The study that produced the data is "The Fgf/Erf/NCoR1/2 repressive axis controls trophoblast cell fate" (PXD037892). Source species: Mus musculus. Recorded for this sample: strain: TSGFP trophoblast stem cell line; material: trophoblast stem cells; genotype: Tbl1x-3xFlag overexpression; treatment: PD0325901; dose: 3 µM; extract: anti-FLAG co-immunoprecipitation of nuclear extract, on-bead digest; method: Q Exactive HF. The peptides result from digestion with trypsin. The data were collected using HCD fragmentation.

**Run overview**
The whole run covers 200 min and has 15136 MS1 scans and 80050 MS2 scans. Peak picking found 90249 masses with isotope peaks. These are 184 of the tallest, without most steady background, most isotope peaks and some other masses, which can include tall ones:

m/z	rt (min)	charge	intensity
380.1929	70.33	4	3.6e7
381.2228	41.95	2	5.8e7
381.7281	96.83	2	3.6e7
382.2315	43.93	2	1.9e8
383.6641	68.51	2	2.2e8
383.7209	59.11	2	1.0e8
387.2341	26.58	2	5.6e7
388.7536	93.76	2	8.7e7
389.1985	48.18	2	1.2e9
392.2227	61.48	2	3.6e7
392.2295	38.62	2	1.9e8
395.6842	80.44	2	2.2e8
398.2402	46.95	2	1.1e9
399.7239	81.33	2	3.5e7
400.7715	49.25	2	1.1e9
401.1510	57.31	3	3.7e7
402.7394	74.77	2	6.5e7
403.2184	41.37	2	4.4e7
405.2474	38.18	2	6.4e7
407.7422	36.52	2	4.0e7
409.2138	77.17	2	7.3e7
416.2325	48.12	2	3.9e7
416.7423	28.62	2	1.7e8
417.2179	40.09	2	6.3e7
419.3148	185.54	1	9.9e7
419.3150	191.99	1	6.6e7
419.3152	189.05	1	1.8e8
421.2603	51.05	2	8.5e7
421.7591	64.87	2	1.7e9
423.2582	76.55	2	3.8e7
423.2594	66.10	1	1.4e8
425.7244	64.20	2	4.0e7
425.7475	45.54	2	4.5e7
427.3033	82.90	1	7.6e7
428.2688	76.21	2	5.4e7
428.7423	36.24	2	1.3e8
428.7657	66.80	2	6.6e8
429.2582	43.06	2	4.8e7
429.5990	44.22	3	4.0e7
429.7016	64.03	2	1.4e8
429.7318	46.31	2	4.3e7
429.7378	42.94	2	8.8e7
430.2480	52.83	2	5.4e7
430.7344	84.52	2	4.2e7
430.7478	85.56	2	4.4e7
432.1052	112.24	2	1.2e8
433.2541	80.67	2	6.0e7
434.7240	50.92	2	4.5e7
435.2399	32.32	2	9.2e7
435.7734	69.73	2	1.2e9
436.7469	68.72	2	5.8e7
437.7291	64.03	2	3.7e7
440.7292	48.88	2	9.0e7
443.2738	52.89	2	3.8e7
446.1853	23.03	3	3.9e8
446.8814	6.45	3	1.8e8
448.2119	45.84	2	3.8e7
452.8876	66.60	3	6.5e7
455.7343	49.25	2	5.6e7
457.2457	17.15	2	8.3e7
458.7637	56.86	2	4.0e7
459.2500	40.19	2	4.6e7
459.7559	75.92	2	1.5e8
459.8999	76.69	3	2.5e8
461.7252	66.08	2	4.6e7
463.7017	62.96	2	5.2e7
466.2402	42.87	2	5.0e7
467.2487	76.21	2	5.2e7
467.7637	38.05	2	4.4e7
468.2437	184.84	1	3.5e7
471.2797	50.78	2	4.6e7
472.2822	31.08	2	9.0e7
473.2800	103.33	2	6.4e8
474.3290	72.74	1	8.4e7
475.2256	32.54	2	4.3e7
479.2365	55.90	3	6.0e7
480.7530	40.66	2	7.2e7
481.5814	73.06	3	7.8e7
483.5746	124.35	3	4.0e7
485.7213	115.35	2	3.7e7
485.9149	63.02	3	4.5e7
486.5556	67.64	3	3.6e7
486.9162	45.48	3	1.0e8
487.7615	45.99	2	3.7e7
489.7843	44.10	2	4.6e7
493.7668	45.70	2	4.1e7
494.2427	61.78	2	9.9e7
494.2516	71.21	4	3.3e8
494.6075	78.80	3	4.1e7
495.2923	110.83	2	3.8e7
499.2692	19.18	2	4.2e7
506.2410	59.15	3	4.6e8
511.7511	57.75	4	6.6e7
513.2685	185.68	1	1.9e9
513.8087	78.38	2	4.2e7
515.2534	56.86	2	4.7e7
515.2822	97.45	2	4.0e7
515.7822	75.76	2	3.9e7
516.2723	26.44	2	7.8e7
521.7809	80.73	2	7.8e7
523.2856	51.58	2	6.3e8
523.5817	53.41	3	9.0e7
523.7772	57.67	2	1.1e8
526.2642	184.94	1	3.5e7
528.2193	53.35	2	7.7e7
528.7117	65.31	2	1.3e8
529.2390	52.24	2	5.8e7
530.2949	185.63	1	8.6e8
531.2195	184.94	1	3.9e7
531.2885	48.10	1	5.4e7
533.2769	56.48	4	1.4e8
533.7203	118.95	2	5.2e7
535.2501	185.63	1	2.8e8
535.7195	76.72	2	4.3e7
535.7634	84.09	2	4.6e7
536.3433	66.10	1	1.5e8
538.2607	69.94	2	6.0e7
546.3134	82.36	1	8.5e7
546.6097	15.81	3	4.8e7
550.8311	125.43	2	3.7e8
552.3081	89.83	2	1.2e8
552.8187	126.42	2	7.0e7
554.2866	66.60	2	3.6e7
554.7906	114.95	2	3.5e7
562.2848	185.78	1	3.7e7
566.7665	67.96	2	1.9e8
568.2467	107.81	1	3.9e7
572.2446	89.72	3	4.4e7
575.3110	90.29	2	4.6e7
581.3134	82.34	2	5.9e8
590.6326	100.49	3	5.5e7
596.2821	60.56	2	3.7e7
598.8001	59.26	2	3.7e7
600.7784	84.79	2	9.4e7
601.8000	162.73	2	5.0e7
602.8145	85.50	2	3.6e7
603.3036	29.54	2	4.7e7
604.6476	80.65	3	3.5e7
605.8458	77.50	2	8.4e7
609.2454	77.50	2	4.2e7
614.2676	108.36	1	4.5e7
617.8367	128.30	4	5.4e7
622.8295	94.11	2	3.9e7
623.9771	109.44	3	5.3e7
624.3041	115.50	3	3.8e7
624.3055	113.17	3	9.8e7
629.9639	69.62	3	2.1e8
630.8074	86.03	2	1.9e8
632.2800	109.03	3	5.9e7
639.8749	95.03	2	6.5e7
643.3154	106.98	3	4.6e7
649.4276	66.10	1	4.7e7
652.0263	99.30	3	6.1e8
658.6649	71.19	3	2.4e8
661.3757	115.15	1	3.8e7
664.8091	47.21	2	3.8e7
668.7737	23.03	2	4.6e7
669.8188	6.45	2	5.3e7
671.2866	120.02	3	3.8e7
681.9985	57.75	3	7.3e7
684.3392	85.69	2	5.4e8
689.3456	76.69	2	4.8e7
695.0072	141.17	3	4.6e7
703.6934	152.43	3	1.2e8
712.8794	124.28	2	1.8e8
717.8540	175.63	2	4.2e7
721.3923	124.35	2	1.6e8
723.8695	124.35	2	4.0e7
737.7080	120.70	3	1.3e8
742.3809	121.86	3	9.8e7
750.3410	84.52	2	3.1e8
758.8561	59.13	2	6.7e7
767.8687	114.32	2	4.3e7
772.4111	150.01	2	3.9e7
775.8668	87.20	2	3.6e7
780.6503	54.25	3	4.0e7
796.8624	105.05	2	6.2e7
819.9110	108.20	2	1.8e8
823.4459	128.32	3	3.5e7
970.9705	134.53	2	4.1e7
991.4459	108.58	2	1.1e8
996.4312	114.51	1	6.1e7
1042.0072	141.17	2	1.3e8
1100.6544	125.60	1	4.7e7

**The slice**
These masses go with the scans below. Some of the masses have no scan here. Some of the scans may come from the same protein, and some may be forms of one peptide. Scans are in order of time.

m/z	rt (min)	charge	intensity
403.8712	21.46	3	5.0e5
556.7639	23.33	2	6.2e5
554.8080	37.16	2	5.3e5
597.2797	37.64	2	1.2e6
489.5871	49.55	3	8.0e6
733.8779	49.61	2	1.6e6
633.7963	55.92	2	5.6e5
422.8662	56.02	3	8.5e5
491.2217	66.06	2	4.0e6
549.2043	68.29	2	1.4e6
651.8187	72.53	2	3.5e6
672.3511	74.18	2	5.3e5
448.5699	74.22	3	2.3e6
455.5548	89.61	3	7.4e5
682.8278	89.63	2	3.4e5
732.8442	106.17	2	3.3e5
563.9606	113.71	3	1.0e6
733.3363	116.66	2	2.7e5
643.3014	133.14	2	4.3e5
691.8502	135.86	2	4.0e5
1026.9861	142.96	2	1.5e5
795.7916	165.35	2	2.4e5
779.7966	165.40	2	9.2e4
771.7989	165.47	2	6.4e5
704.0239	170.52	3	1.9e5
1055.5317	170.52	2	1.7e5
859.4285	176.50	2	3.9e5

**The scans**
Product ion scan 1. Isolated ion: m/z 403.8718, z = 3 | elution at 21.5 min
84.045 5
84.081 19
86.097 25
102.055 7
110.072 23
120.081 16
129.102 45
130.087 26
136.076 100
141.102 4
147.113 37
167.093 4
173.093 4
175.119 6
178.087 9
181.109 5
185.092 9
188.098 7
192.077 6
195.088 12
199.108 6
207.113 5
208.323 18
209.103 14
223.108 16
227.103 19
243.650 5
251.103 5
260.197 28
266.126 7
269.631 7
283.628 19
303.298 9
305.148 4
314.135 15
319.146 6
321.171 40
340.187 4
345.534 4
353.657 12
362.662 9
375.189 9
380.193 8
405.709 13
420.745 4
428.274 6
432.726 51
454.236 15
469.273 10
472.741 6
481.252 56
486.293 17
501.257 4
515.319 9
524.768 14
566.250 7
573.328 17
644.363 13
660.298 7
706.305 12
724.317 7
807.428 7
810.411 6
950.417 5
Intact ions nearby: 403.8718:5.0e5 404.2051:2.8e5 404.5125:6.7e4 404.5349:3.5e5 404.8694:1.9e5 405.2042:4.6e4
Top hit: AHGHYASPEIK
Conf.: 99%
Protein: Spectrin alpha chain, non-erythrocytic 1 (Sptan1, P16546)
Peak annotations: 147.113 is y1, 260.197 is y2, 486.293 is y4, 243.650 is y4(2+), 573.328 is y5, 644.363 is y6, 807.428 is y7, 501.257 is y9(2+), 380.193 is y10(3+), 209.103 is b2, 266.126 is b3, 566.250 is b5, 283.628 is b5(2+), 319.146 is b6(2+), 724.317 is b7, 362.662 is b7(2+), 950.417 is b9, 129.102 is y1-H2O, 130.087 is y1-NH3, 706.305 is b7-H2O, 353.657 is b7-H2O(2+), 181.109 is a2, 167.093 is internal HG-CO, 185.092 is internal SP, 195.088 is internal HG, 199.108 is internal PE-CO, 227.103 is internal PE, 314.135 is internal SPE, 340.187 is internal PEI, 84.045 is Imm-E-H2O, 84.081 is Imm-K-NH3, 86.097 is Imm-L/I, 102.055 is Imm-E, 110.072 is Imm-H, 136.076 is Imm-Y

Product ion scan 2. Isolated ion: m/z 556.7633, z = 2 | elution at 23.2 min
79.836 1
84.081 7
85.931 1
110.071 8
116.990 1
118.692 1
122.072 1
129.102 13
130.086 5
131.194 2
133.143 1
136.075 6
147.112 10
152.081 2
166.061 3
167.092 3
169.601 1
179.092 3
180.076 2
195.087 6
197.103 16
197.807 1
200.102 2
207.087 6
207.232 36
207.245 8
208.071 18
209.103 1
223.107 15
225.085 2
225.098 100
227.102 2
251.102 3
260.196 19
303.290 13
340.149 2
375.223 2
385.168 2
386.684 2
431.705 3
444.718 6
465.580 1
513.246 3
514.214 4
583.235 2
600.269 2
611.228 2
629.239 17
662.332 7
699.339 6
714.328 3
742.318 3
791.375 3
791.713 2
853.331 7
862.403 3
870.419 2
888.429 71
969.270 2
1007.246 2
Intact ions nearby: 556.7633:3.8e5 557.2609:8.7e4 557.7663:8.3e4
Top hit: SHPESAEDLK
Conf.: 99%
Protein: Spectrin alpha chain, non-erythrocytic 1 (Sptan1, P16546)
Peak annotations: 147.112 is y1, 260.196 is y2, 375.223 is y3, 662.332 is y6, 791.375 is y7, 888.429 is y8, 444.718 is y8(2+), 513.246 is y9(2+), 225.098 is b2, 853.331 is b8, 129.102 is y1-H2O, 130.086 is y1-NH3, 870.419 is y8-H2O, 207.087 is b2-H2O, 197.103 is a2, 227.102 is internal PE, 385.168 is internal PESA, 514.214 is internal PESAE, 629.239 is internal PESAED, 84.081 is Imm-K-NH3, 110.071 is Imm-H

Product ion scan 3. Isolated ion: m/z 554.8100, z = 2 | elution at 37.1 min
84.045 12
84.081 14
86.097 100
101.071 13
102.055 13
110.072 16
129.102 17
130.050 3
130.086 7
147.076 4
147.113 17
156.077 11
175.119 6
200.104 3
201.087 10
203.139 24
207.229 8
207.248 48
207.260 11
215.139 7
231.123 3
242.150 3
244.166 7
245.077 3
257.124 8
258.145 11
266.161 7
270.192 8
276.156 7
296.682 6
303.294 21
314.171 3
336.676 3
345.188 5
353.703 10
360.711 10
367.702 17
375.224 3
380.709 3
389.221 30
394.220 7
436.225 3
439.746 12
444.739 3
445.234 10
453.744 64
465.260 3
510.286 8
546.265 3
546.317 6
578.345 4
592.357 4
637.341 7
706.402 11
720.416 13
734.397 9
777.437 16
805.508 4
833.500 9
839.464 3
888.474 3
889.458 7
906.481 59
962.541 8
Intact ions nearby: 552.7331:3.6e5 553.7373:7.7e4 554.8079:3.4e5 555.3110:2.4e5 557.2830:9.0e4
Top hit: KHQALQAEIA
Conf.: 99%
Protein: Spectrin alpha chain, non-erythrocytic 1 (Sptan1, P16546)
Peak annotations: 203.139 is y2, 266.161 is b2, 394.220 is b3, 465.260 is b4, 578.345 is b5, 706.402 is b6, 353.703 is b6(2+), 777.437 is b7, 389.221 is b7(2+), 906.481 is b8, 453.744 is b8(2+), 510.286 is b9(2+), 314.171 is y3-H2O, 345.188 is b6-NH3(2+), 380.709 is b7-NH3(2+), 888.474 is b8-H2O, 889.458 is b8-NH3, 444.739 is b8-H2O(2+), 445.234 is b8-NH3(2+), 200.104 is internal QA, 201.087 is internal AE, 242.150 is internal LQ, 84.045 is Imm-E-H2O, 84.081 is Imm-K-NH3, 86.097 is Imm-L/I, 101.071 is Imm-Q, 102.055 is Imm-E, 110.072 is Imm-H

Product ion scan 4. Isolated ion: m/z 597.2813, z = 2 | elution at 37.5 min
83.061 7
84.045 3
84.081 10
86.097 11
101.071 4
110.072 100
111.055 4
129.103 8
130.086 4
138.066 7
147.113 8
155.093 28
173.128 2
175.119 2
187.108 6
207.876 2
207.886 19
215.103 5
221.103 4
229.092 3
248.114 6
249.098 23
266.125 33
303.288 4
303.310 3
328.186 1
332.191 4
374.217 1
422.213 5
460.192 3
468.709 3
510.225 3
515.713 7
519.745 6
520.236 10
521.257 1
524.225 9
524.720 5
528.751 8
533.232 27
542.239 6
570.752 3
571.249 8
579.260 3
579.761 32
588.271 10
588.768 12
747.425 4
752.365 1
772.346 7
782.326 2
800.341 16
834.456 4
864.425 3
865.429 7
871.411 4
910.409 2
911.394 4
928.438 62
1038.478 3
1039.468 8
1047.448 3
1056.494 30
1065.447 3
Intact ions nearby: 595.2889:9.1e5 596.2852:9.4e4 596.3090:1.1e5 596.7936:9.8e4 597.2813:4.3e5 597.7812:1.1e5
Top hit: HQEFKSC[Methylthio]LR
Conf.: 98%
Protein: Spectrin alpha chain, non-erythrocytic 1 (Sptan1, P16546)
Peak annotations: 175.119 is y1, 524.225 is y4, 928.438 is y7, 1056.494 is y8, 528.751 is y8(2+), 266.125 is b2, 542.239 is b4, 510.225 is b8(2+), 1038.478 is y8-H2O, 1039.468 is y8-NH3, 519.745 is y8-H2O(2+), 520.236 is y8-NH3(2+), 248.114 is b2-H2O, 249.098 is b2-NH3, 588.271 is parent-H2O(2+), 588.768 is parent-NH3(2+), 84.045 is Imm-E-H2O, 84.081 is Imm-K-NH3, 86.097 is Imm-L/I, 101.071 is Imm-Q, 110.072 is Imm-H

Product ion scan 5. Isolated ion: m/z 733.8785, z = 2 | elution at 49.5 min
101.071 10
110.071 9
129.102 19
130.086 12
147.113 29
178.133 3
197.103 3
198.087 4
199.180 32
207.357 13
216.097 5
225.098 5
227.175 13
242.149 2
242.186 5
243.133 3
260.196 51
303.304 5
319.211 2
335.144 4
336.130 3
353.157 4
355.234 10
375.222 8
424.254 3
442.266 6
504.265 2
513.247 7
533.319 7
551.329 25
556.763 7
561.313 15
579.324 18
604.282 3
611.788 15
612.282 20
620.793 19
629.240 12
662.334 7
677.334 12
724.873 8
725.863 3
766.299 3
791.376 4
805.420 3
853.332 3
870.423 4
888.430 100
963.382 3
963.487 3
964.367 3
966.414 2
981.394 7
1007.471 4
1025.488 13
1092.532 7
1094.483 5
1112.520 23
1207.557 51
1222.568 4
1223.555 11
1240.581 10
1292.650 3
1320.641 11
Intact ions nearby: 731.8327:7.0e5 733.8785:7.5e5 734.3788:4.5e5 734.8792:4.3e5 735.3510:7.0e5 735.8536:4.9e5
Compared with scan 2, this peptide measures about 354.23 Da heavier. Recurring here: that scan's y1, y2, y3, y6, y7, y8 and y9(2+). Shifted by that mass: that scan's b2 to 579.324 (b5 here), b8 to 1207.557 (b11 here).
Top hit: LIQSHPESAEDLK
Conf.: 99%
Protein: Spectrin alpha chain, non-erythrocytic 1 (Sptan1, P16546)
Peak annotations: 147.113 is y1, 260.196 is y2, 375.222 is y3, 504.265 is y4, 662.334 is y6, 791.376 is y7, 888.430 is y8, 1025.488 is y9, 513.247 is y9(2+), 1112.520 is y10, 556.763 is y10(2+), 1240.581 is y11, 620.793 is y11(2+), 677.334 is y12(2+), 227.175 is b2, 355.234 is b3, 442.266 is b4, 579.324 is b5, 805.420 is b7, 963.487 is b9, 1092.532 is b10, 1207.557 is b11, 604.282 is b11(2+), 1320.641 is b12, 129.102 is y1-H2O, 130.086 is y1-NH3, 242.186 is y2-H2O, 870.423 is y8-H2O, 1007.471 is y9-H2O, 1222.568 is y11-H2O, 1223.555 is y11-NH3, 611.788 is y11-H2O(2+), 612.282 is y11-NH3(2+), 424.254 is b4-H2O, 561.313 is b5-H2O, 199.180 is a2, 551.329 is a5, 1292.650 is a12, 724.873 is parent-H2O(2+), 197.103 is internal SH-CO, 198.087 is internal QS-H2O, 216.097 is internal QS, 225.098 is internal SH, 242.149 is internal IQ, 335.144 is internal QSH-H2O, 353.157 is internal QSH, 629.240 is internal PESAED, 101.071 is Imm-Q, 110.071 is Imm-H

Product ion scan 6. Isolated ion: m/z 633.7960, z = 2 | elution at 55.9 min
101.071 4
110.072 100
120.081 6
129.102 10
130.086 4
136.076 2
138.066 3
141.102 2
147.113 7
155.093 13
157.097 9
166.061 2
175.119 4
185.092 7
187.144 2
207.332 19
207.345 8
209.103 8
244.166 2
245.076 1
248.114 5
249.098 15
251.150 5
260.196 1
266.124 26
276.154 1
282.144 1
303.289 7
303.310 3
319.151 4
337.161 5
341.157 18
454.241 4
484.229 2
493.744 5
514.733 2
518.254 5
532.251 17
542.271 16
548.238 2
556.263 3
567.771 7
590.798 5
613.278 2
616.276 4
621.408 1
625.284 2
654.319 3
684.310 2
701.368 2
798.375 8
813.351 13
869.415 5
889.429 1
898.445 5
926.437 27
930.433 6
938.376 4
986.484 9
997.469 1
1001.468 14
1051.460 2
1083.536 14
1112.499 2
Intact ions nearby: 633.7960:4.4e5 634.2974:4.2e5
Top hit: HQAFEAELHAN
Conf.: 99%
Protein: Spectrin alpha chain, non-erythrocytic 1 (Sptan1, P16546)
Peak annotations: 341.157 is y3, 454.241 is y4, 654.319 is y6, 930.433 is y8, 1001.468 is y9, 266.124 is b2, 337.161 is b3, 484.229 is b4, 613.278 is b5, 684.310 is b6, 813.351 is b7, 926.437 is b8, 532.251 is b9(2+), 567.771 is b10(2+), 1112.499 is y10-NH3, 556.263 is y10-H2O(2+), 248.114 is b2-H2O, 249.098 is b2-NH3, 319.151 is b3-H2O, 898.445 is a8, 625.284 is parent-NH3(2+), 209.103 is internal HA, 251.150 is internal LH, 101.071 is Imm-Q, 110.072 is Imm-H, 120.081 is Imm-F

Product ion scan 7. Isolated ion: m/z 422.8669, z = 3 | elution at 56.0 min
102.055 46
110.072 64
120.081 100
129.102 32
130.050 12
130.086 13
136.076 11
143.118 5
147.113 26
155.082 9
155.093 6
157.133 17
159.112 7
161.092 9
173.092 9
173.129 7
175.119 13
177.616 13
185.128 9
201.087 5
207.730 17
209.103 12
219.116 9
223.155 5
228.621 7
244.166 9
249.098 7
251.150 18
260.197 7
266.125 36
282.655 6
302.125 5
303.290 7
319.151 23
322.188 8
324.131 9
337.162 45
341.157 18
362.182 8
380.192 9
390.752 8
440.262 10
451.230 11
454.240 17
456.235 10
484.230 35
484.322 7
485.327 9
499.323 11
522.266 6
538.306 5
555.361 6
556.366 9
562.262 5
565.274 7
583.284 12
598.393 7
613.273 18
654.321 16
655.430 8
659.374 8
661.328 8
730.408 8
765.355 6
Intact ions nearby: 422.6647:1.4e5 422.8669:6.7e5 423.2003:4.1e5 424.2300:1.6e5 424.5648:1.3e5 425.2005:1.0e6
Same neutral mass as scan 6, in a different charge state and at about the same time. Recurring here: scan 6's b2, b3, b4, b5, y3, y4 and y6.
Top hit: HQAFEAELHAN
Conf.: 99%
Protein: Spectrin alpha chain, non-erythrocytic 1 (Sptan1, P16546)
Peak annotations: 341.157 is y3, 454.240 is y4, 583.284 is y5, 654.321 is y6, 266.125 is b2, 337.162 is b3, 484.230 is b4, 613.273 is b5, 324.131 is y3-NH3, 765.355 is y7-H2O, 249.098 is b2-NH3, 319.151 is b3-H2O, 456.235 is a4, 173.092 is internal EA-CO, 201.087 is internal EA, 209.103 is internal HA, 223.155 is internal LH-CO, 251.150 is internal LH, 322.188 is internal LHA, 362.182 is internal ELH-H2O, 380.192 is internal ELH, 451.230 is internal AELH, 102.055 is Imm-E, 110.072 is Imm-H, 120.081 is Imm-F

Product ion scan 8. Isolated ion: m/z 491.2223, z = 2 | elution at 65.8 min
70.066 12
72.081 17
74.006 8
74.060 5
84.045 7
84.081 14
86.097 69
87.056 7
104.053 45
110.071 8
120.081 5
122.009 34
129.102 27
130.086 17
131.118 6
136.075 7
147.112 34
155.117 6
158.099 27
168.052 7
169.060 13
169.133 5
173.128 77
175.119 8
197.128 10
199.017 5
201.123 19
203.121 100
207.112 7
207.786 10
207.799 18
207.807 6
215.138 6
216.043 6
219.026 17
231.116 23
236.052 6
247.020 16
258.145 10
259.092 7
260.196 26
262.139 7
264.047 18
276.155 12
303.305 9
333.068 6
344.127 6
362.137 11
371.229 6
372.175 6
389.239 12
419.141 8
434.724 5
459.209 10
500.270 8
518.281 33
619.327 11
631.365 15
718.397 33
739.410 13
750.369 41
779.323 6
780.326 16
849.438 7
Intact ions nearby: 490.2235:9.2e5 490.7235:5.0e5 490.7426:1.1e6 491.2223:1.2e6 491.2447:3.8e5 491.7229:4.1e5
Top hit: C[Methylthio]NSLEEIK
Conf.: 99%
Protein: Spectrin alpha chain, non-erythrocytic 1 (Sptan1, P16546)
Peak annotations: 147.112 is y1, 260.196 is y2, 389.239 is y3, 518.281 is y4, 631.365 is y5, 718.397 is y6, 264.047 is b2, 129.102 is y1-H2O, 130.086 is y1-NH3, 371.229 is y3-H2O, 500.270 is y4-H2O, 247.020 is b2-NH3, 333.068 is b3-H2O, 122.009 is a1, 236.052 is a2, 372.175 is internal LEE, 459.209 is internal SLEE, 84.045 is Imm-E-H2O, 84.081 is Imm-K-NH3, 86.097 is Imm-L/I, 87.056 is Imm-N

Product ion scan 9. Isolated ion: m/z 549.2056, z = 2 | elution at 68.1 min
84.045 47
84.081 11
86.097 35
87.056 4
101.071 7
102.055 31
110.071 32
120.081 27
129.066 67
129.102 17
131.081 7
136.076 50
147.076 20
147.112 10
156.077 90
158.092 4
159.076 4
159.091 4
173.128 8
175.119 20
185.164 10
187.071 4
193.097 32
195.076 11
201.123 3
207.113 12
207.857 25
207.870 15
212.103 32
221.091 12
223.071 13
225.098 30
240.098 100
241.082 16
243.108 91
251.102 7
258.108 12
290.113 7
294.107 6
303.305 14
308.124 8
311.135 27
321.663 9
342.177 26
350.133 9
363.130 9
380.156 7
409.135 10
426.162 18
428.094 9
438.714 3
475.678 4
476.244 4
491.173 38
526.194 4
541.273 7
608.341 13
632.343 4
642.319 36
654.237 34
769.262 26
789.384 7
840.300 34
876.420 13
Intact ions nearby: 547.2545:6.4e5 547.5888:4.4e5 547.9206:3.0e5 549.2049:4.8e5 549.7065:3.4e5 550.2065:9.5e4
Top hit: EQADYC[Methylthio]VSH
Conf.: 99%
Protein: Spectrin alpha chain, non-erythrocytic 1 (Sptan1, P16546)
Peak annotations: 156.077 is y1, 243.108 is y2, 342.177 is y3, 491.173 is y4, 654.237 is y5, 769.262 is y6, 840.300 is y7, 258.108 is b2, 225.098 is y2-H2O, 475.678 is y8-H2O(2+), 240.098 is b2-H2O, 241.082 is b2-NH3, 311.135 is b3-H2O, 426.162 is b4-H2O, 102.055 is a1, 159.076 is internal AD-CO, 187.071 is internal AD, 350.133 is internal ADY, 428.094 is internal DYC[Methylthio], 84.045 is Imm-E-H2O, 101.071 is Imm-Q, 110.071 is Imm-H, 136.076 is Imm-Y

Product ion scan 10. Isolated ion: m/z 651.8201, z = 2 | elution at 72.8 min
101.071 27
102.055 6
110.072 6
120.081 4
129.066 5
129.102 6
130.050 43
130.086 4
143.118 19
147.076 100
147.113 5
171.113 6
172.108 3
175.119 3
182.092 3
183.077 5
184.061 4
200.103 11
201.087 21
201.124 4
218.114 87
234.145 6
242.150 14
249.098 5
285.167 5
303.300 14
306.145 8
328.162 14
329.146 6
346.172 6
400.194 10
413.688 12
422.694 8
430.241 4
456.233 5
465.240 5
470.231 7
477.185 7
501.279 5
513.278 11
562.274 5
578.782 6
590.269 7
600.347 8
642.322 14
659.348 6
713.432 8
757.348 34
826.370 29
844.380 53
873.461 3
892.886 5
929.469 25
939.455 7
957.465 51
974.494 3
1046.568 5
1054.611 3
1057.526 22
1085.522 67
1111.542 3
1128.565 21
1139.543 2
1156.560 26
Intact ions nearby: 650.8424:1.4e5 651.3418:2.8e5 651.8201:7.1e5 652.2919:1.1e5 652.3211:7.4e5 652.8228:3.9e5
Top hit: RQDLEDSLQAQ
Conf.: 99%
Protein: Spectrin alpha chain, non-erythrocytic 1 (Sptan1, P16546)
Peak annotations: 147.076 is y1, 218.114 is y2, 346.172 is y3, 285.167 is b2, 400.194 is b3, 513.278 is b4, 642.322 is b5, 757.348 is b6, 844.380 is b7, 422.694 is b7(2+), 957.465 is b8, 1085.522 is b9, 1156.560 is b10, 578.782 is b10(2+), 129.066 is y1-H2O, 130.050 is y1-NH3, 200.103 is y2-H2O, 201.087 is y2-NH3, 328.162 is y3-H2O, 329.146 is y3-NH3, 826.370 is b7-H2O, 413.688 is b7-H2O(2+), 939.455 is b8-H2O, 470.231 is b8-H2O(2+), 1139.543 is b10-NH3, 929.469 is a8, 1057.526 is a9, 1128.565 is a10, 201.124 is internal SL, 242.150 is internal LQ, 101.071 is Imm-Q, 102.055 is Imm-E

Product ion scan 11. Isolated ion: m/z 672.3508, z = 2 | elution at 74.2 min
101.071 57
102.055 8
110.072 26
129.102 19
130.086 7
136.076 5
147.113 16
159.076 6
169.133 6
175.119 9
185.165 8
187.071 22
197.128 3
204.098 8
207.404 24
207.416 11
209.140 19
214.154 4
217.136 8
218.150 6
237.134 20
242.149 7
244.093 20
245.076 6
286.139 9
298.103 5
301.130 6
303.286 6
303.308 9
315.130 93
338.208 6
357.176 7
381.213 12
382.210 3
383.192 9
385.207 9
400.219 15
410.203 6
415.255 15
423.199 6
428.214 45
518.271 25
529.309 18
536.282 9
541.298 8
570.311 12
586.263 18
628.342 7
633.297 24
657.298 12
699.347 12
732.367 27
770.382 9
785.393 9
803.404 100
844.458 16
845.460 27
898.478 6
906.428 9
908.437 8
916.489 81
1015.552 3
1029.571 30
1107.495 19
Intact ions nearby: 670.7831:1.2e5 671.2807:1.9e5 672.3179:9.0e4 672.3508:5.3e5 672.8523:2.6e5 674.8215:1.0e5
Top hit: ADQLIAVDHYAK
Conf.: 99%
Protein: Spectrin alpha chain, non-erythrocytic 1 (Sptan1, P16546)
Peak annotations: 147.113 is y1, 218.150 is y2, 381.213 is y3, 518.271 is y4, 633.297 is y5, 732.367 is y6, 803.404 is y7, 916.489 is y8, 1029.571 is y9, 187.071 is b2, 315.130 is b3, 428.214 is b4, 541.298 is b5, 129.102 is y1-H2O, 130.086 is y1-NH3, 785.393 is y7-H2O, 898.478 is y8-H2O, 570.311 is y10-H2O(2+), 298.103 is b3-NH3, 410.203 is b4-H2O, 159.076 is a2, 400.219 is a4, 214.154 is internal QL-CO, 242.149 is internal QL, 244.093 is internal DQ, 286.139 is internal AVD, 301.130 is internal HY, 357.176 is internal DQL, 423.199 is internal AVDH, 101.071 is Imm-Q, 110.072 is Imm-H, 136.076 is Imm-Y

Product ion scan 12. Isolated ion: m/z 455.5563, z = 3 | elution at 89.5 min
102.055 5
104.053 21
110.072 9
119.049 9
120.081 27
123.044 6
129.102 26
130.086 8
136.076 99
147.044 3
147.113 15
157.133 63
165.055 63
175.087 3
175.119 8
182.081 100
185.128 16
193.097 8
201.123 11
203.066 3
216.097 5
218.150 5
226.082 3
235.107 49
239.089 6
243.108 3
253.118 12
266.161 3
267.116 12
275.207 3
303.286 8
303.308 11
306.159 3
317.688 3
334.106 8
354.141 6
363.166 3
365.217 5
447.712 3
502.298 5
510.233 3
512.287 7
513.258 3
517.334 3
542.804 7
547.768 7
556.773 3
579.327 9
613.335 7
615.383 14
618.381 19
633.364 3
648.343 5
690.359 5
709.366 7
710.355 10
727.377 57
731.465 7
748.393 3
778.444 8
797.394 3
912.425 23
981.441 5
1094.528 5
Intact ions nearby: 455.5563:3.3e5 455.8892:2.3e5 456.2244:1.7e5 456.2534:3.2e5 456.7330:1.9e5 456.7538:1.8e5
Top hit: KHEALMSDLSAY
Conf.: 99%
Protein: Spectrin alpha chain, non-erythrocytic 1 (Sptan1, P16546)
Peak annotations: 182.081 is y1, 253.118 is y2, 266.161 is b2, 579.327 is b5, 797.394 is b7, 912.425 is b8, 513.258 is b9(2+), 556.773 is b10(2+), 235.107 is y2-H2O, 447.712 is b8-H2O(2+), 1094.528 is b10-H2O, 547.768 is b10-H2O(2+), 334.106 is internal MSD, 102.055 is Imm-E, 104.053 is Imm-M, 110.072 is Imm-H, 136.076 is Imm-Y

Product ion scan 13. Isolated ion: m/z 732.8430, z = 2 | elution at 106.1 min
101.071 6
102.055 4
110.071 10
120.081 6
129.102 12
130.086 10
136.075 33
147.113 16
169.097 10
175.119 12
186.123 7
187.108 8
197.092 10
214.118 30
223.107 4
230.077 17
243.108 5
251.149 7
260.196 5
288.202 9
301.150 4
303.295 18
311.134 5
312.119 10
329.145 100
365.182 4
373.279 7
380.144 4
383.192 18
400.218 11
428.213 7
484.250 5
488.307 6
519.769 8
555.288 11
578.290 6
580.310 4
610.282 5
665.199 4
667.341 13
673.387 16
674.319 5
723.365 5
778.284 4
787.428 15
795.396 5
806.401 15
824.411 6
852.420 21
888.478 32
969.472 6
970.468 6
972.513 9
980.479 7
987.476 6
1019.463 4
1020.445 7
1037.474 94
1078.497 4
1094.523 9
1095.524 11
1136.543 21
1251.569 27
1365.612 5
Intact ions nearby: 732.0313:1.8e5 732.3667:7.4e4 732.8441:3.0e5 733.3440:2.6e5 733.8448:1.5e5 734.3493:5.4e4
Top hit: VNDVC[Methylthio]TNGQDLIK
Conf.: 99%
Protein: Spectrin alpha chain, non-erythrocytic 1 (Sptan1, P16546)
Peak annotations: 147.113 is y1, 260.196 is y2, 373.279 is y3, 488.307 is y4, 673.387 is y6, 787.428 is y7, 888.478 is y8, 1037.474 is y9, 1136.543 is y10, 1251.569 is y11, 1365.612 is y12, 214.118 is b2, 329.145 is b3, 428.213 is b4, 129.102 is y1-H2O, 130.086 is y1-NH3, 1019.463 is y9-H2O, 1020.445 is y9-NH3, 197.092 is b2-NH3, 311.134 is b3-H2O, 312.119 is b3-NH3, 186.123 is a2, 301.150 is a3, 400.218 is a4, 230.077 is internal ND, 101.071 is Imm-Q

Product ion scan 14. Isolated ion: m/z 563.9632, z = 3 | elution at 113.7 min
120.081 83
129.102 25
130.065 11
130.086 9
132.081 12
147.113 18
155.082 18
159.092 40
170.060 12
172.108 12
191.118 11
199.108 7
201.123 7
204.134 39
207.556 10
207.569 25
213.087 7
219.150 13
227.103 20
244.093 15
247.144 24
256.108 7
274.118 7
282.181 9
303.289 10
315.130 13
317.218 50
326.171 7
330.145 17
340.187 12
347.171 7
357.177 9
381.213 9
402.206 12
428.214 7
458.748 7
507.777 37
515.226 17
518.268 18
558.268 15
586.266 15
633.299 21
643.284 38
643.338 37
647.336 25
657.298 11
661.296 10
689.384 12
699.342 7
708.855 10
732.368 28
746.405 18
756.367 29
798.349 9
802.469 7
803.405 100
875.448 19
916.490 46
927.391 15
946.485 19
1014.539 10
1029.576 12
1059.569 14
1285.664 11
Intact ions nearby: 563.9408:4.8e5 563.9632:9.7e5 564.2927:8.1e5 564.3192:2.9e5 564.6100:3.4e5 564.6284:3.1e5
Relative to scan 11, the neutral mass is about 346.18 Da heavier. Shared peaks include scan 11's y1, y3, y4, y5, y6, y7, y8 and y9. Shifted by that mass: scan 11's b3 to 661.296 (b6 here).
Top hit: QAFADQLIAVDHYAK
Conf.: 90%
Protein: Spectrin alpha chain, non-erythrocytic 1 (Sptan1, P16546)
Peak annotations: 147.113 is y1, 381.213 is y3, 518.268 is y4, 633.299 is y5, 732.368 is y6, 803.405 is y7, 402.206 is y7(2+), 916.490 is y8, 458.748 is y8(2+), 1029.576 is y9, 347.171 is b3, 661.296 is b6, 129.102 is y1-H2O, 130.086 is y1-NH3, 201.123 is y2-NH3, 330.145 is b3-NH3, 515.226 is b5-H2O, 643.284 is b6-H2O, 756.367 is b7-H2O, 172.108 is a2, 244.093 is internal DQ, 315.130 is internal ADQ, 357.177 is internal DQL, 428.214 is internal ADQL, 120.081 is Imm-F

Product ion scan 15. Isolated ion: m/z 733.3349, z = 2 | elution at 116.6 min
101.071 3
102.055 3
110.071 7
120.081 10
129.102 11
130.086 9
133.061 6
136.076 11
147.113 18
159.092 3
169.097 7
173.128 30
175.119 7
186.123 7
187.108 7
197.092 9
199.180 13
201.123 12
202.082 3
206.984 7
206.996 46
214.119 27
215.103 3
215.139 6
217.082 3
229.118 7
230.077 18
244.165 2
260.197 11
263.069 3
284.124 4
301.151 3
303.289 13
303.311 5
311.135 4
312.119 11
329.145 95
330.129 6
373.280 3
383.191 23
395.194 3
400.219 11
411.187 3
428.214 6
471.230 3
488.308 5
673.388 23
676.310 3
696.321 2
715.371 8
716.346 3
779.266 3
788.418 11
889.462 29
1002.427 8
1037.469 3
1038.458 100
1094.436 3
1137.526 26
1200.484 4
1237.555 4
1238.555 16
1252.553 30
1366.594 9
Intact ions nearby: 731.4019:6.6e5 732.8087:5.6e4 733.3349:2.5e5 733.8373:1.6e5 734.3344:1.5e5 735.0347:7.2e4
Against scan 13, the neutral mass is about 0.98 Da heavier. The peaks in common include that scan's b2, b3, b4, y1, y2, y3, y4 and y6. Shifted by that mass: that scan's y7 to 788.418, y8 to 889.462, y9 to 1038.458, y10 to 1137.526, y11 to 1252.553.
Top hit: VNDVC[Methylthio]TN[Deamidated]GQDLIK
Conf.: 99%
Protein: Spectrin alpha chain, non-erythrocytic 1 (Sptan1, P16546)
Peak annotations: 147.113 is y1, 260.197 is y2, 373.280 is y3, 488.308 is y4, 673.388 is y6, 788.418 is y7, 889.462 is y8, 1038.458 is y9, 1137.526 is y10, 1252.553 is y11, 1366.594 is y12, 214.119 is b2, 329.145 is b3, 428.214 is b4, 129.102 is y1-H2O, 130.086 is y1-NH3, 197.092 is b2-NH3, 311.135 is b3-H2O, 312.119 is b3-NH3, 411.187 is b4-NH3, 186.123 is a2, 301.151 is a3, 400.219 is a4, 187.108 is internal DV-CO, 201.123 is internal DL-CO, 202.082 is internal ND-CO, 215.103 is internal DV, 217.082 is internal TN[Deamidated], 229.118 is internal DL, 230.077 is internal ND, 101.071 is Imm-Q

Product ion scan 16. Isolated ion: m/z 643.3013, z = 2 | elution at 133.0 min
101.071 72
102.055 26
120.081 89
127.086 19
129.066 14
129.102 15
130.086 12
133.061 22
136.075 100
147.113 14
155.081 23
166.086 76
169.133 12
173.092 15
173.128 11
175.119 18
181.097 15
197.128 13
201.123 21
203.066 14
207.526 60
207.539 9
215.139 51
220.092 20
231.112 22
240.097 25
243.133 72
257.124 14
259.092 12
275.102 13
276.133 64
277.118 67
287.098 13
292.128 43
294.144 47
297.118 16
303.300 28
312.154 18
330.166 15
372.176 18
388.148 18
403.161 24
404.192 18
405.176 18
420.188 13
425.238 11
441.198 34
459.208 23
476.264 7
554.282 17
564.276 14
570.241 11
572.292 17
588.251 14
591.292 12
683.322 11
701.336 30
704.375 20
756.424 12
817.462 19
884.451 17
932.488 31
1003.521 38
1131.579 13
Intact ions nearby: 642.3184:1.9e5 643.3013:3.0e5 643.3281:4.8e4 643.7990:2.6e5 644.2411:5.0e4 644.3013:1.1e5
Top hit: LEESLEYQQF
Conf.: 99%
Protein: Spectrin alpha chain, non-erythrocytic 1 (Sptan1, P16546)
Peak annotations: 166.086 is y1, 294.144 is y2, 243.133 is b2, 372.176 is b3, 459.208 is b4, 572.292 is b5, 701.336 is b6, 276.133 is y2-H2O, 277.118 is y2-NH3, 404.192 is y3-H2O, 405.176 is y3-NH3, 441.198 is b4-H2O, 554.282 is b5-H2O, 683.322 is b6-H2O, 215.139 is a2, 173.128 is internal SL-CO, 201.123 is internal SL, 257.124 is internal QQ, 259.092 is internal EE, 292.128 is internal YQ, 312.154 is internal ESL-H2O, 330.166 is internal ESL, 420.188 is internal YQQ, 101.071 is Imm-Q, 102.055 is Imm-E, 120.081 is Imm-F, 136.075 is Imm-Y

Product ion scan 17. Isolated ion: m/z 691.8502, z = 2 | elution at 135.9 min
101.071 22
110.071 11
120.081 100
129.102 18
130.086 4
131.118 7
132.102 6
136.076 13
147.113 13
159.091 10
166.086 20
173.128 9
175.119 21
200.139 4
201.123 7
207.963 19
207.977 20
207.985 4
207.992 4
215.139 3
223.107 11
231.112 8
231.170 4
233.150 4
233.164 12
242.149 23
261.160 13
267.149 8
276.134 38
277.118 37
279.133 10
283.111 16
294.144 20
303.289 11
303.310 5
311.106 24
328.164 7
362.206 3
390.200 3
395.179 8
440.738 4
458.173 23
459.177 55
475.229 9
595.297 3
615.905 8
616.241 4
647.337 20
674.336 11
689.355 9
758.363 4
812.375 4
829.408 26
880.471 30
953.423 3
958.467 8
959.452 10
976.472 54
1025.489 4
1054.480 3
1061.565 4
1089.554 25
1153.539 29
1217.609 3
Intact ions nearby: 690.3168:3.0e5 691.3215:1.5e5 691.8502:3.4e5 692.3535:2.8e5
Top hit: AKLDENSAFLQF
Conf.: 99%
Protein: Spectrin alpha chain, non-erythrocytic 1 (Sptan1, P16546)
Peak annotations: 166.086 is y1, 294.144 is y2, 200.139 is b2, 758.363 is b7, 829.408 is b8, 976.472 is b9, 1089.554 is b10, 1217.609 is b11, 276.134 is y2-H2O, 277.118 is y2-NH3, 390.200 is y3-NH3, 812.375 is b8-NH3, 958.467 is b9-H2O, 959.452 is b9-NH3, 1061.565 is a10, 101.071 is Imm-Q, 120.081 is Imm-F

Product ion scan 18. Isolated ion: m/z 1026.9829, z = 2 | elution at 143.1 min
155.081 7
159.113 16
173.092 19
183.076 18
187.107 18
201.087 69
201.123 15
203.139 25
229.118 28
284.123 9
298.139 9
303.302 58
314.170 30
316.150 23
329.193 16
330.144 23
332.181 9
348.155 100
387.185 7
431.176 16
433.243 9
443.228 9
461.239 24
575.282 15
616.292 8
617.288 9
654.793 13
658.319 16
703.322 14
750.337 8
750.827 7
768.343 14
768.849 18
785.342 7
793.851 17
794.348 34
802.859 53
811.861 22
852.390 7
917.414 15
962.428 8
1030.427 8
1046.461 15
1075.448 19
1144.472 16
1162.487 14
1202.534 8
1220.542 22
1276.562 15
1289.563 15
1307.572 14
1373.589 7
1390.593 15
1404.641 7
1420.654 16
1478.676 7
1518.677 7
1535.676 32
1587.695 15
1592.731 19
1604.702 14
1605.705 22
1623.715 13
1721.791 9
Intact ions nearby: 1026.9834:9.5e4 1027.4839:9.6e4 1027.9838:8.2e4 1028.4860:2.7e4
Top hit: EAFLNTEDKGDSLDSVEAL
Conf.: 99%
Protein: Spectrin alpha chain, non-erythrocytic 1 (Sptan1, P16546)
Peak annotations: 203.139 is y2, 332.181 is y3, 1478.676 is y14, 1592.731 is y15, 201.087 is b2, 348.155 is b3, 461.239 is b4, 575.282 is b5, 1220.542 is b11, 1307.572 is b12, 1420.654 is b13, 1535.676 is b14, 768.343 is b14(2+), 811.861 is b15(2+), 1721.791 is b16, 314.170 is y3-H2O, 616.292 is y12-NH3(2+), 183.076 is b2-H2O, 330.144 is b3-H2O, 443.228 is b4-H2O, 658.319 is b6-H2O, 1202.534 is b11-H2O, 1289.563 is b12-H2O, 1604.702 is b15-H2O, 802.859 is b15-H2O(2+), 852.390 is b16-H2O(2+), 173.092 is a2, 433.243 is a4, 159.113 is internal SV-CO, 187.107 is internal SV, 201.123 is internal SL, 229.118 is internal LD, 298.139 is internal DSL-H2O, 316.150 is internal DSL, 387.185 is internal SVEA, 431.176 is internal DSLD, 768.849 is b14(2+) M+1, 1605.705 is b15-H2O M+1

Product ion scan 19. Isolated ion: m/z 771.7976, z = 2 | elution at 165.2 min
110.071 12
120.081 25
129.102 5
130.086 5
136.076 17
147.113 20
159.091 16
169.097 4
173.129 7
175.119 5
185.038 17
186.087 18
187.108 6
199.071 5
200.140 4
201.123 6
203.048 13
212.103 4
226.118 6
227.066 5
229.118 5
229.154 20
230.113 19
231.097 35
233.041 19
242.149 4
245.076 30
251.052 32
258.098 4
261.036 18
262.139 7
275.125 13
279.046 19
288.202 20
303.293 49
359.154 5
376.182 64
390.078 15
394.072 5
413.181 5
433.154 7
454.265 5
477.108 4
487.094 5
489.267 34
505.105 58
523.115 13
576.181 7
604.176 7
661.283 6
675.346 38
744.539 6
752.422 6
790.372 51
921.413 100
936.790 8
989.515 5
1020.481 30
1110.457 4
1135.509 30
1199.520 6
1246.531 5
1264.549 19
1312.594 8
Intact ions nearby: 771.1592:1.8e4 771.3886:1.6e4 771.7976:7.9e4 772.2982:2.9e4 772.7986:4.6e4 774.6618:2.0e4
Top hit: EC[Methylthio]EDVMDWINDK
Conf.: 99%
Protein: Spectrin alpha chain, non-erythrocytic 1 (Sptan1, P16546)
Peak annotations: 147.113 is y1, 262.139 is y2, 376.182 is y3, 489.267 is y4, 675.346 is y5, 790.372 is y6, 921.413 is y7, 1020.481 is y8, 1135.509 is y9, 1264.549 is y10, 279.046 is b2, 523.115 is b4, 129.102 is y1-H2O, 130.086 is y1-NH3, 359.154 is y3-NH3, 1246.531 is y10-H2O, 261.036 is b2-H2O, 390.078 is b3-H2O, 505.105 is b4-H2O, 604.176 is b5-H2O, 251.052 is a2, 227.066 is internal ED-H2O, 245.076 is internal ED, 394.072 is internal C[Methylthio]ED, 433.154 is internal MDW, 159.091 is Imm-W

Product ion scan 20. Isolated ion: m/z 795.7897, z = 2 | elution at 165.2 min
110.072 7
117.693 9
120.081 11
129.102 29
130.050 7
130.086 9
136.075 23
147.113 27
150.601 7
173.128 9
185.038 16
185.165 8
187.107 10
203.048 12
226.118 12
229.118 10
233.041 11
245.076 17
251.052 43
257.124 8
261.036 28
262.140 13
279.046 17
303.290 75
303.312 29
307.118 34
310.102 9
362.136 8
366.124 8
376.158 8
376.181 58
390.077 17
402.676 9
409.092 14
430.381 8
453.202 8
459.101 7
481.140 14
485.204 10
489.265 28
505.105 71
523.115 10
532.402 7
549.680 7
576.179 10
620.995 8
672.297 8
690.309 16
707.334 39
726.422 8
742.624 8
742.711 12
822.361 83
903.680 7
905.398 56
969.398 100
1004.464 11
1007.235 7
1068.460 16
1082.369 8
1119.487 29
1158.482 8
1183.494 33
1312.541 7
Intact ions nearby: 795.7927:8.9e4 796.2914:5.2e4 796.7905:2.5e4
Against scan 19, this peptide measures about 47.98 Da heavier. Recurring here: that scan's b2, b4, y1, y2, y3 and y4. Shifted by that mass: scan 19's y7 to 969.398, y8 to 1068.460, y9 to 1183.494, y10 to 1312.541.
Top hit: EC[Methylthio]EDVM[Oxidation]DW[Dioxidation]INDK
Conf.: 90%
Protein: Spectrin alpha chain, non-erythrocytic 1 (Sptan1, P16546)
Peak annotations: 147.113 is y1, 262.140 is y2, 376.181 is y3, 489.265 is y4, 707.334 is y5, 822.361 is y6, 969.398 is y7, 485.204 is y7(2+), 1068.460 is y8, 1183.494 is y9, 1312.541 is y10, 279.046 is b2, 523.115 is b4, 129.102 is y1-H2O, 130.086 is y1-NH3, 690.309 is y5-NH3, 402.676 is y6-H2O(2+), 905.398 is y7-CH4SO, 453.202 is y7-CH4SO(2+), 1004.464 is y8-CH4SO, 1119.487 is y9-CH4SO, 261.036 is b2-H2O, 390.077 is b3-H2O, 505.105 is b4-H2O, 251.052 is a2, 245.076 is internal ED, 362.136 is internal DVM[Oxidation], 481.140 is internal M[Oxidation]DW[Dioxidation]

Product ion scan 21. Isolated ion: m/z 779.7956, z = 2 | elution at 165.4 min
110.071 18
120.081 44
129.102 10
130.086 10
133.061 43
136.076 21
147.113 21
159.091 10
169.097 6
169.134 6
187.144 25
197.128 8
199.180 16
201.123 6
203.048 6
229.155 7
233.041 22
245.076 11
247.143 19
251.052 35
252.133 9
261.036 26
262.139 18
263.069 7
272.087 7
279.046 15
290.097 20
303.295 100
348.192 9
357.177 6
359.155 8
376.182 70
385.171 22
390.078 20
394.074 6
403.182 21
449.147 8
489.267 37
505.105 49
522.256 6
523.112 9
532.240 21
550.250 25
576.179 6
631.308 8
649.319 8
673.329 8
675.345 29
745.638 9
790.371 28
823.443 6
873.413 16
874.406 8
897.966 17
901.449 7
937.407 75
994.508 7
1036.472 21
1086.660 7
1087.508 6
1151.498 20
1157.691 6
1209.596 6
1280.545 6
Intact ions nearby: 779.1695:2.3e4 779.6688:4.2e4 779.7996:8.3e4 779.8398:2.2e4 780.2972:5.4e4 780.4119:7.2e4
Relative to scan 19, this peptide measures about 16.00 Da heavier. Recurring here: that scan's b2, b4, y1, y2, y3, y4, y5 and y6. Shifted by that mass: that scan's y7 to 937.407, y8 to 1036.472, y9 to 1151.498, y10 to 1280.545.
Top hit: EC[Methylthio]EDVM[Oxidation]DWINDK
Conf.: 99%
Protein: Spectrin alpha chain, non-erythrocytic 1 (Sptan1, P16546)
Peak annotations: 147.113 is y1, 262.139 is y2, 376.182 is y3, 489.267 is y4, 675.345 is y5, 790.371 is y6, 937.407 is y7, 1036.472 is y8, 1151.498 is y9, 1280.545 is y10, 279.046 is b2, 523.112 is b4, 129.102 is y1-H2O, 130.086 is y1-NH3, 359.155 is y3-NH3, 873.413 is y7-CH4SO, 1087.508 is y9-CH4SO, 261.036 is b2-H2O, 390.078 is b3-H2O, 505.105 is b4-H2O, 251.052 is a2, 245.076 is internal ED, 263.069 is internal M[Oxidation]D, 394.074 is internal C[Methylthio]ED, 449.147 is internal M[Oxidation]DW, 159.091 is Imm-W

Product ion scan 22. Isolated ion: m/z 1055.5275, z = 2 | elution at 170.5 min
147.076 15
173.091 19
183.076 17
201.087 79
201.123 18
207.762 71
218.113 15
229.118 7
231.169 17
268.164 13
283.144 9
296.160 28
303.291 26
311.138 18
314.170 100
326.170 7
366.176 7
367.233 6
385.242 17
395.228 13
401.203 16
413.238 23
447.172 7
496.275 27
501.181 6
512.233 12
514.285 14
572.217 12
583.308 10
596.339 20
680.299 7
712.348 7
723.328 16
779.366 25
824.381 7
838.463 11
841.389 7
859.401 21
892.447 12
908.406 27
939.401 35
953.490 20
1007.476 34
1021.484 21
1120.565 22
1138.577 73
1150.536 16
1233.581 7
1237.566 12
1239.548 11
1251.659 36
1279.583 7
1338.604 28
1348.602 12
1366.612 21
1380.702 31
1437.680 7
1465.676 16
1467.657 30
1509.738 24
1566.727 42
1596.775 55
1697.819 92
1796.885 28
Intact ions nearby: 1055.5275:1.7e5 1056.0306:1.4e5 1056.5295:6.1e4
Top hit: EAIVTSEELGQDLEHVEVL
Conf.: 99%
Protein: Spectrin alpha chain, non-erythrocytic 1 (Sptan1, P16546)
Peak annotations: 231.169 is y2, 596.339 is y5, 838.463 is y7, 953.490 is y8, 1138.577 is y10, 1251.659 is y11, 1380.702 is y12, 1509.738 is y13, 1596.775 is y14, 1697.819 is y15, 1796.885 is y16, 201.087 is b2, 314.170 is b3, 413.238 is b4, 514.285 is b5, 859.401 is b8, 1120.565 is y10-H2O, 183.076 is b2-H2O, 296.160 is b3-H2O, 395.228 is b4-H2O, 496.275 is b5-H2O, 583.308 is b6-H2O, 712.348 is b7-H2O, 841.389 is b8-H2O, 173.091 is a2, 385.242 is a4, 201.123 is internal VT, 229.118 is internal DL, 366.176 is internal EHV, 447.172 is internal TSEE

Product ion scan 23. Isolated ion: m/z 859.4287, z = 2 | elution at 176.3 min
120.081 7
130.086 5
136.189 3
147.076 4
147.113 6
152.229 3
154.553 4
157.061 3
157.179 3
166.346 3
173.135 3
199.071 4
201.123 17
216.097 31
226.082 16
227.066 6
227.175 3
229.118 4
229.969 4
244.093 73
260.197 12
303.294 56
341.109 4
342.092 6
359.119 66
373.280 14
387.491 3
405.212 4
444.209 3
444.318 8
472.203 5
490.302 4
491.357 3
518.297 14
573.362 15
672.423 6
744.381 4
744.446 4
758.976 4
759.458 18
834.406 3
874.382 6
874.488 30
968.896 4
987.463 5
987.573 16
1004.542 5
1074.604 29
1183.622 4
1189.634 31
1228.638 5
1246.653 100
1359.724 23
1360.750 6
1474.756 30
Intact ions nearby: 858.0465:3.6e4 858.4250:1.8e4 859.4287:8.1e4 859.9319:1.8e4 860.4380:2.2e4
Top hit: NEDLGDSLDSVEALLK
Conf.: 99%
Protein: Spectrin alpha chain, non-erythrocytic 1 (Sptan1, P16546)
Peak annotations: 147.113 is y1, 260.197 is y2, 373.280 is y3, 444.318 is y4, 573.362 is y5, 672.423 is y6, 759.458 is y7, 874.488 is y8, 987.573 is y9, 1074.604 is y10, 1189.634 is y11, 1246.653 is y12, 1359.724 is y13, 1474.756 is y14, 244.093 is b2, 359.119 is b3, 472.203 is b4, 130.086 is y1-NH3, 1228.638 is y12-H2O, 226.082 is b2-H2O, 227.066 is b2-NH3, 341.109 is b3-H2O, 342.092 is b3-NH3, 216.097 is a2, 444.209 is a4, 201.123 is internal SL, 227.175 is internal LL, 229.118 is internal DL

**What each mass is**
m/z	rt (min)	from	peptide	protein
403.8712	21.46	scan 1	AHGHYASPEIK	Sptan1
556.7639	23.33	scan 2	SHPESAEDLK	Sptan1
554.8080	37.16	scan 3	KHQALQAEIA	Sptan1
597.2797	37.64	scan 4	HQEFKSC[Methylthio]LR	Sptan1
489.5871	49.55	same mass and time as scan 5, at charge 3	LIQSHPESAEDLK	Sptan1
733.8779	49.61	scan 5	LIQSHPESAEDLK	Sptan1
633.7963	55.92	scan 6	HQAFEAELHAN	Sptan1
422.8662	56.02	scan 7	HQAFEAELHAN	Sptan1
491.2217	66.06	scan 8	C[Methylthio]NSLEEIK	Sptan1
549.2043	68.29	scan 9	EQADYC[Methylthio]VSH	Sptan1
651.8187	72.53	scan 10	RQDLEDSLQAQ	Sptan1
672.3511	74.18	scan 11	ADQLIAVDHYAK	Sptan1
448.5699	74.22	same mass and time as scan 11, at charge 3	ADQLIAVDHYAK	Sptan1
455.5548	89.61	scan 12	KHEALMSDLSAY	Sptan1
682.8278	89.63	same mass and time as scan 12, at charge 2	KHEALMSDLSAY	Sptan1
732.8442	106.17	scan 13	VNDVC[Methylthio]TNGQDLIK	Sptan1
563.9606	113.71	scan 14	QAFADQLIAVDHYAK	Sptan1
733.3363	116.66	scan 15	VNDVC[Methylthio]TN[Deamidated]GQDLIK	Sptan1
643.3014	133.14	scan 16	LEESLEYQQF	Sptan1
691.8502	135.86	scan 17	AKLDENSAFLQF	Sptan1
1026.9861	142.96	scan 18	EAFLNTEDKGDSLDSVEAL	Sptan1
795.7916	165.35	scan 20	EC[Methylthio]EDVM[Oxidation]DW[Dioxidation]INDK	Sptan1
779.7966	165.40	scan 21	EC[Methylthio]EDVM[Oxidation]DWINDK	Sptan1
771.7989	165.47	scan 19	EC[Methylthio]EDVMDWINDK	Sptan1
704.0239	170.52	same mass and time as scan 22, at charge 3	EAIVTSEELGQDLEHVEVL	Sptan1
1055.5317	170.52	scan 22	EAIVTSEELGQDLEHVEVL	Sptan1
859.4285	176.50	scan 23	NEDLGDSLDSVEALLK	Sptan1

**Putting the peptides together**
- Scans 1, 2, 3, 4, 5, 6, 7, 8, 9, 10, 11, 12, 13, 14, 15, 16, 17, 18, 19, 20, 21, 22 and 23: 19 peptides of Spectrin alpha chain, non-erythrocytic 1 (Sptan1, P16546). These scans cover residues 157-187, 492-507, 825-834, 883-893, 931-942, 1299-1311, 1407-1417, 1465-1483, 1505-1519, 1592-1602, 1866-1875, 1926-1938, 1970-1981, 2120-2127, 2345-2353 and 2436-2444 of its 2472 residues.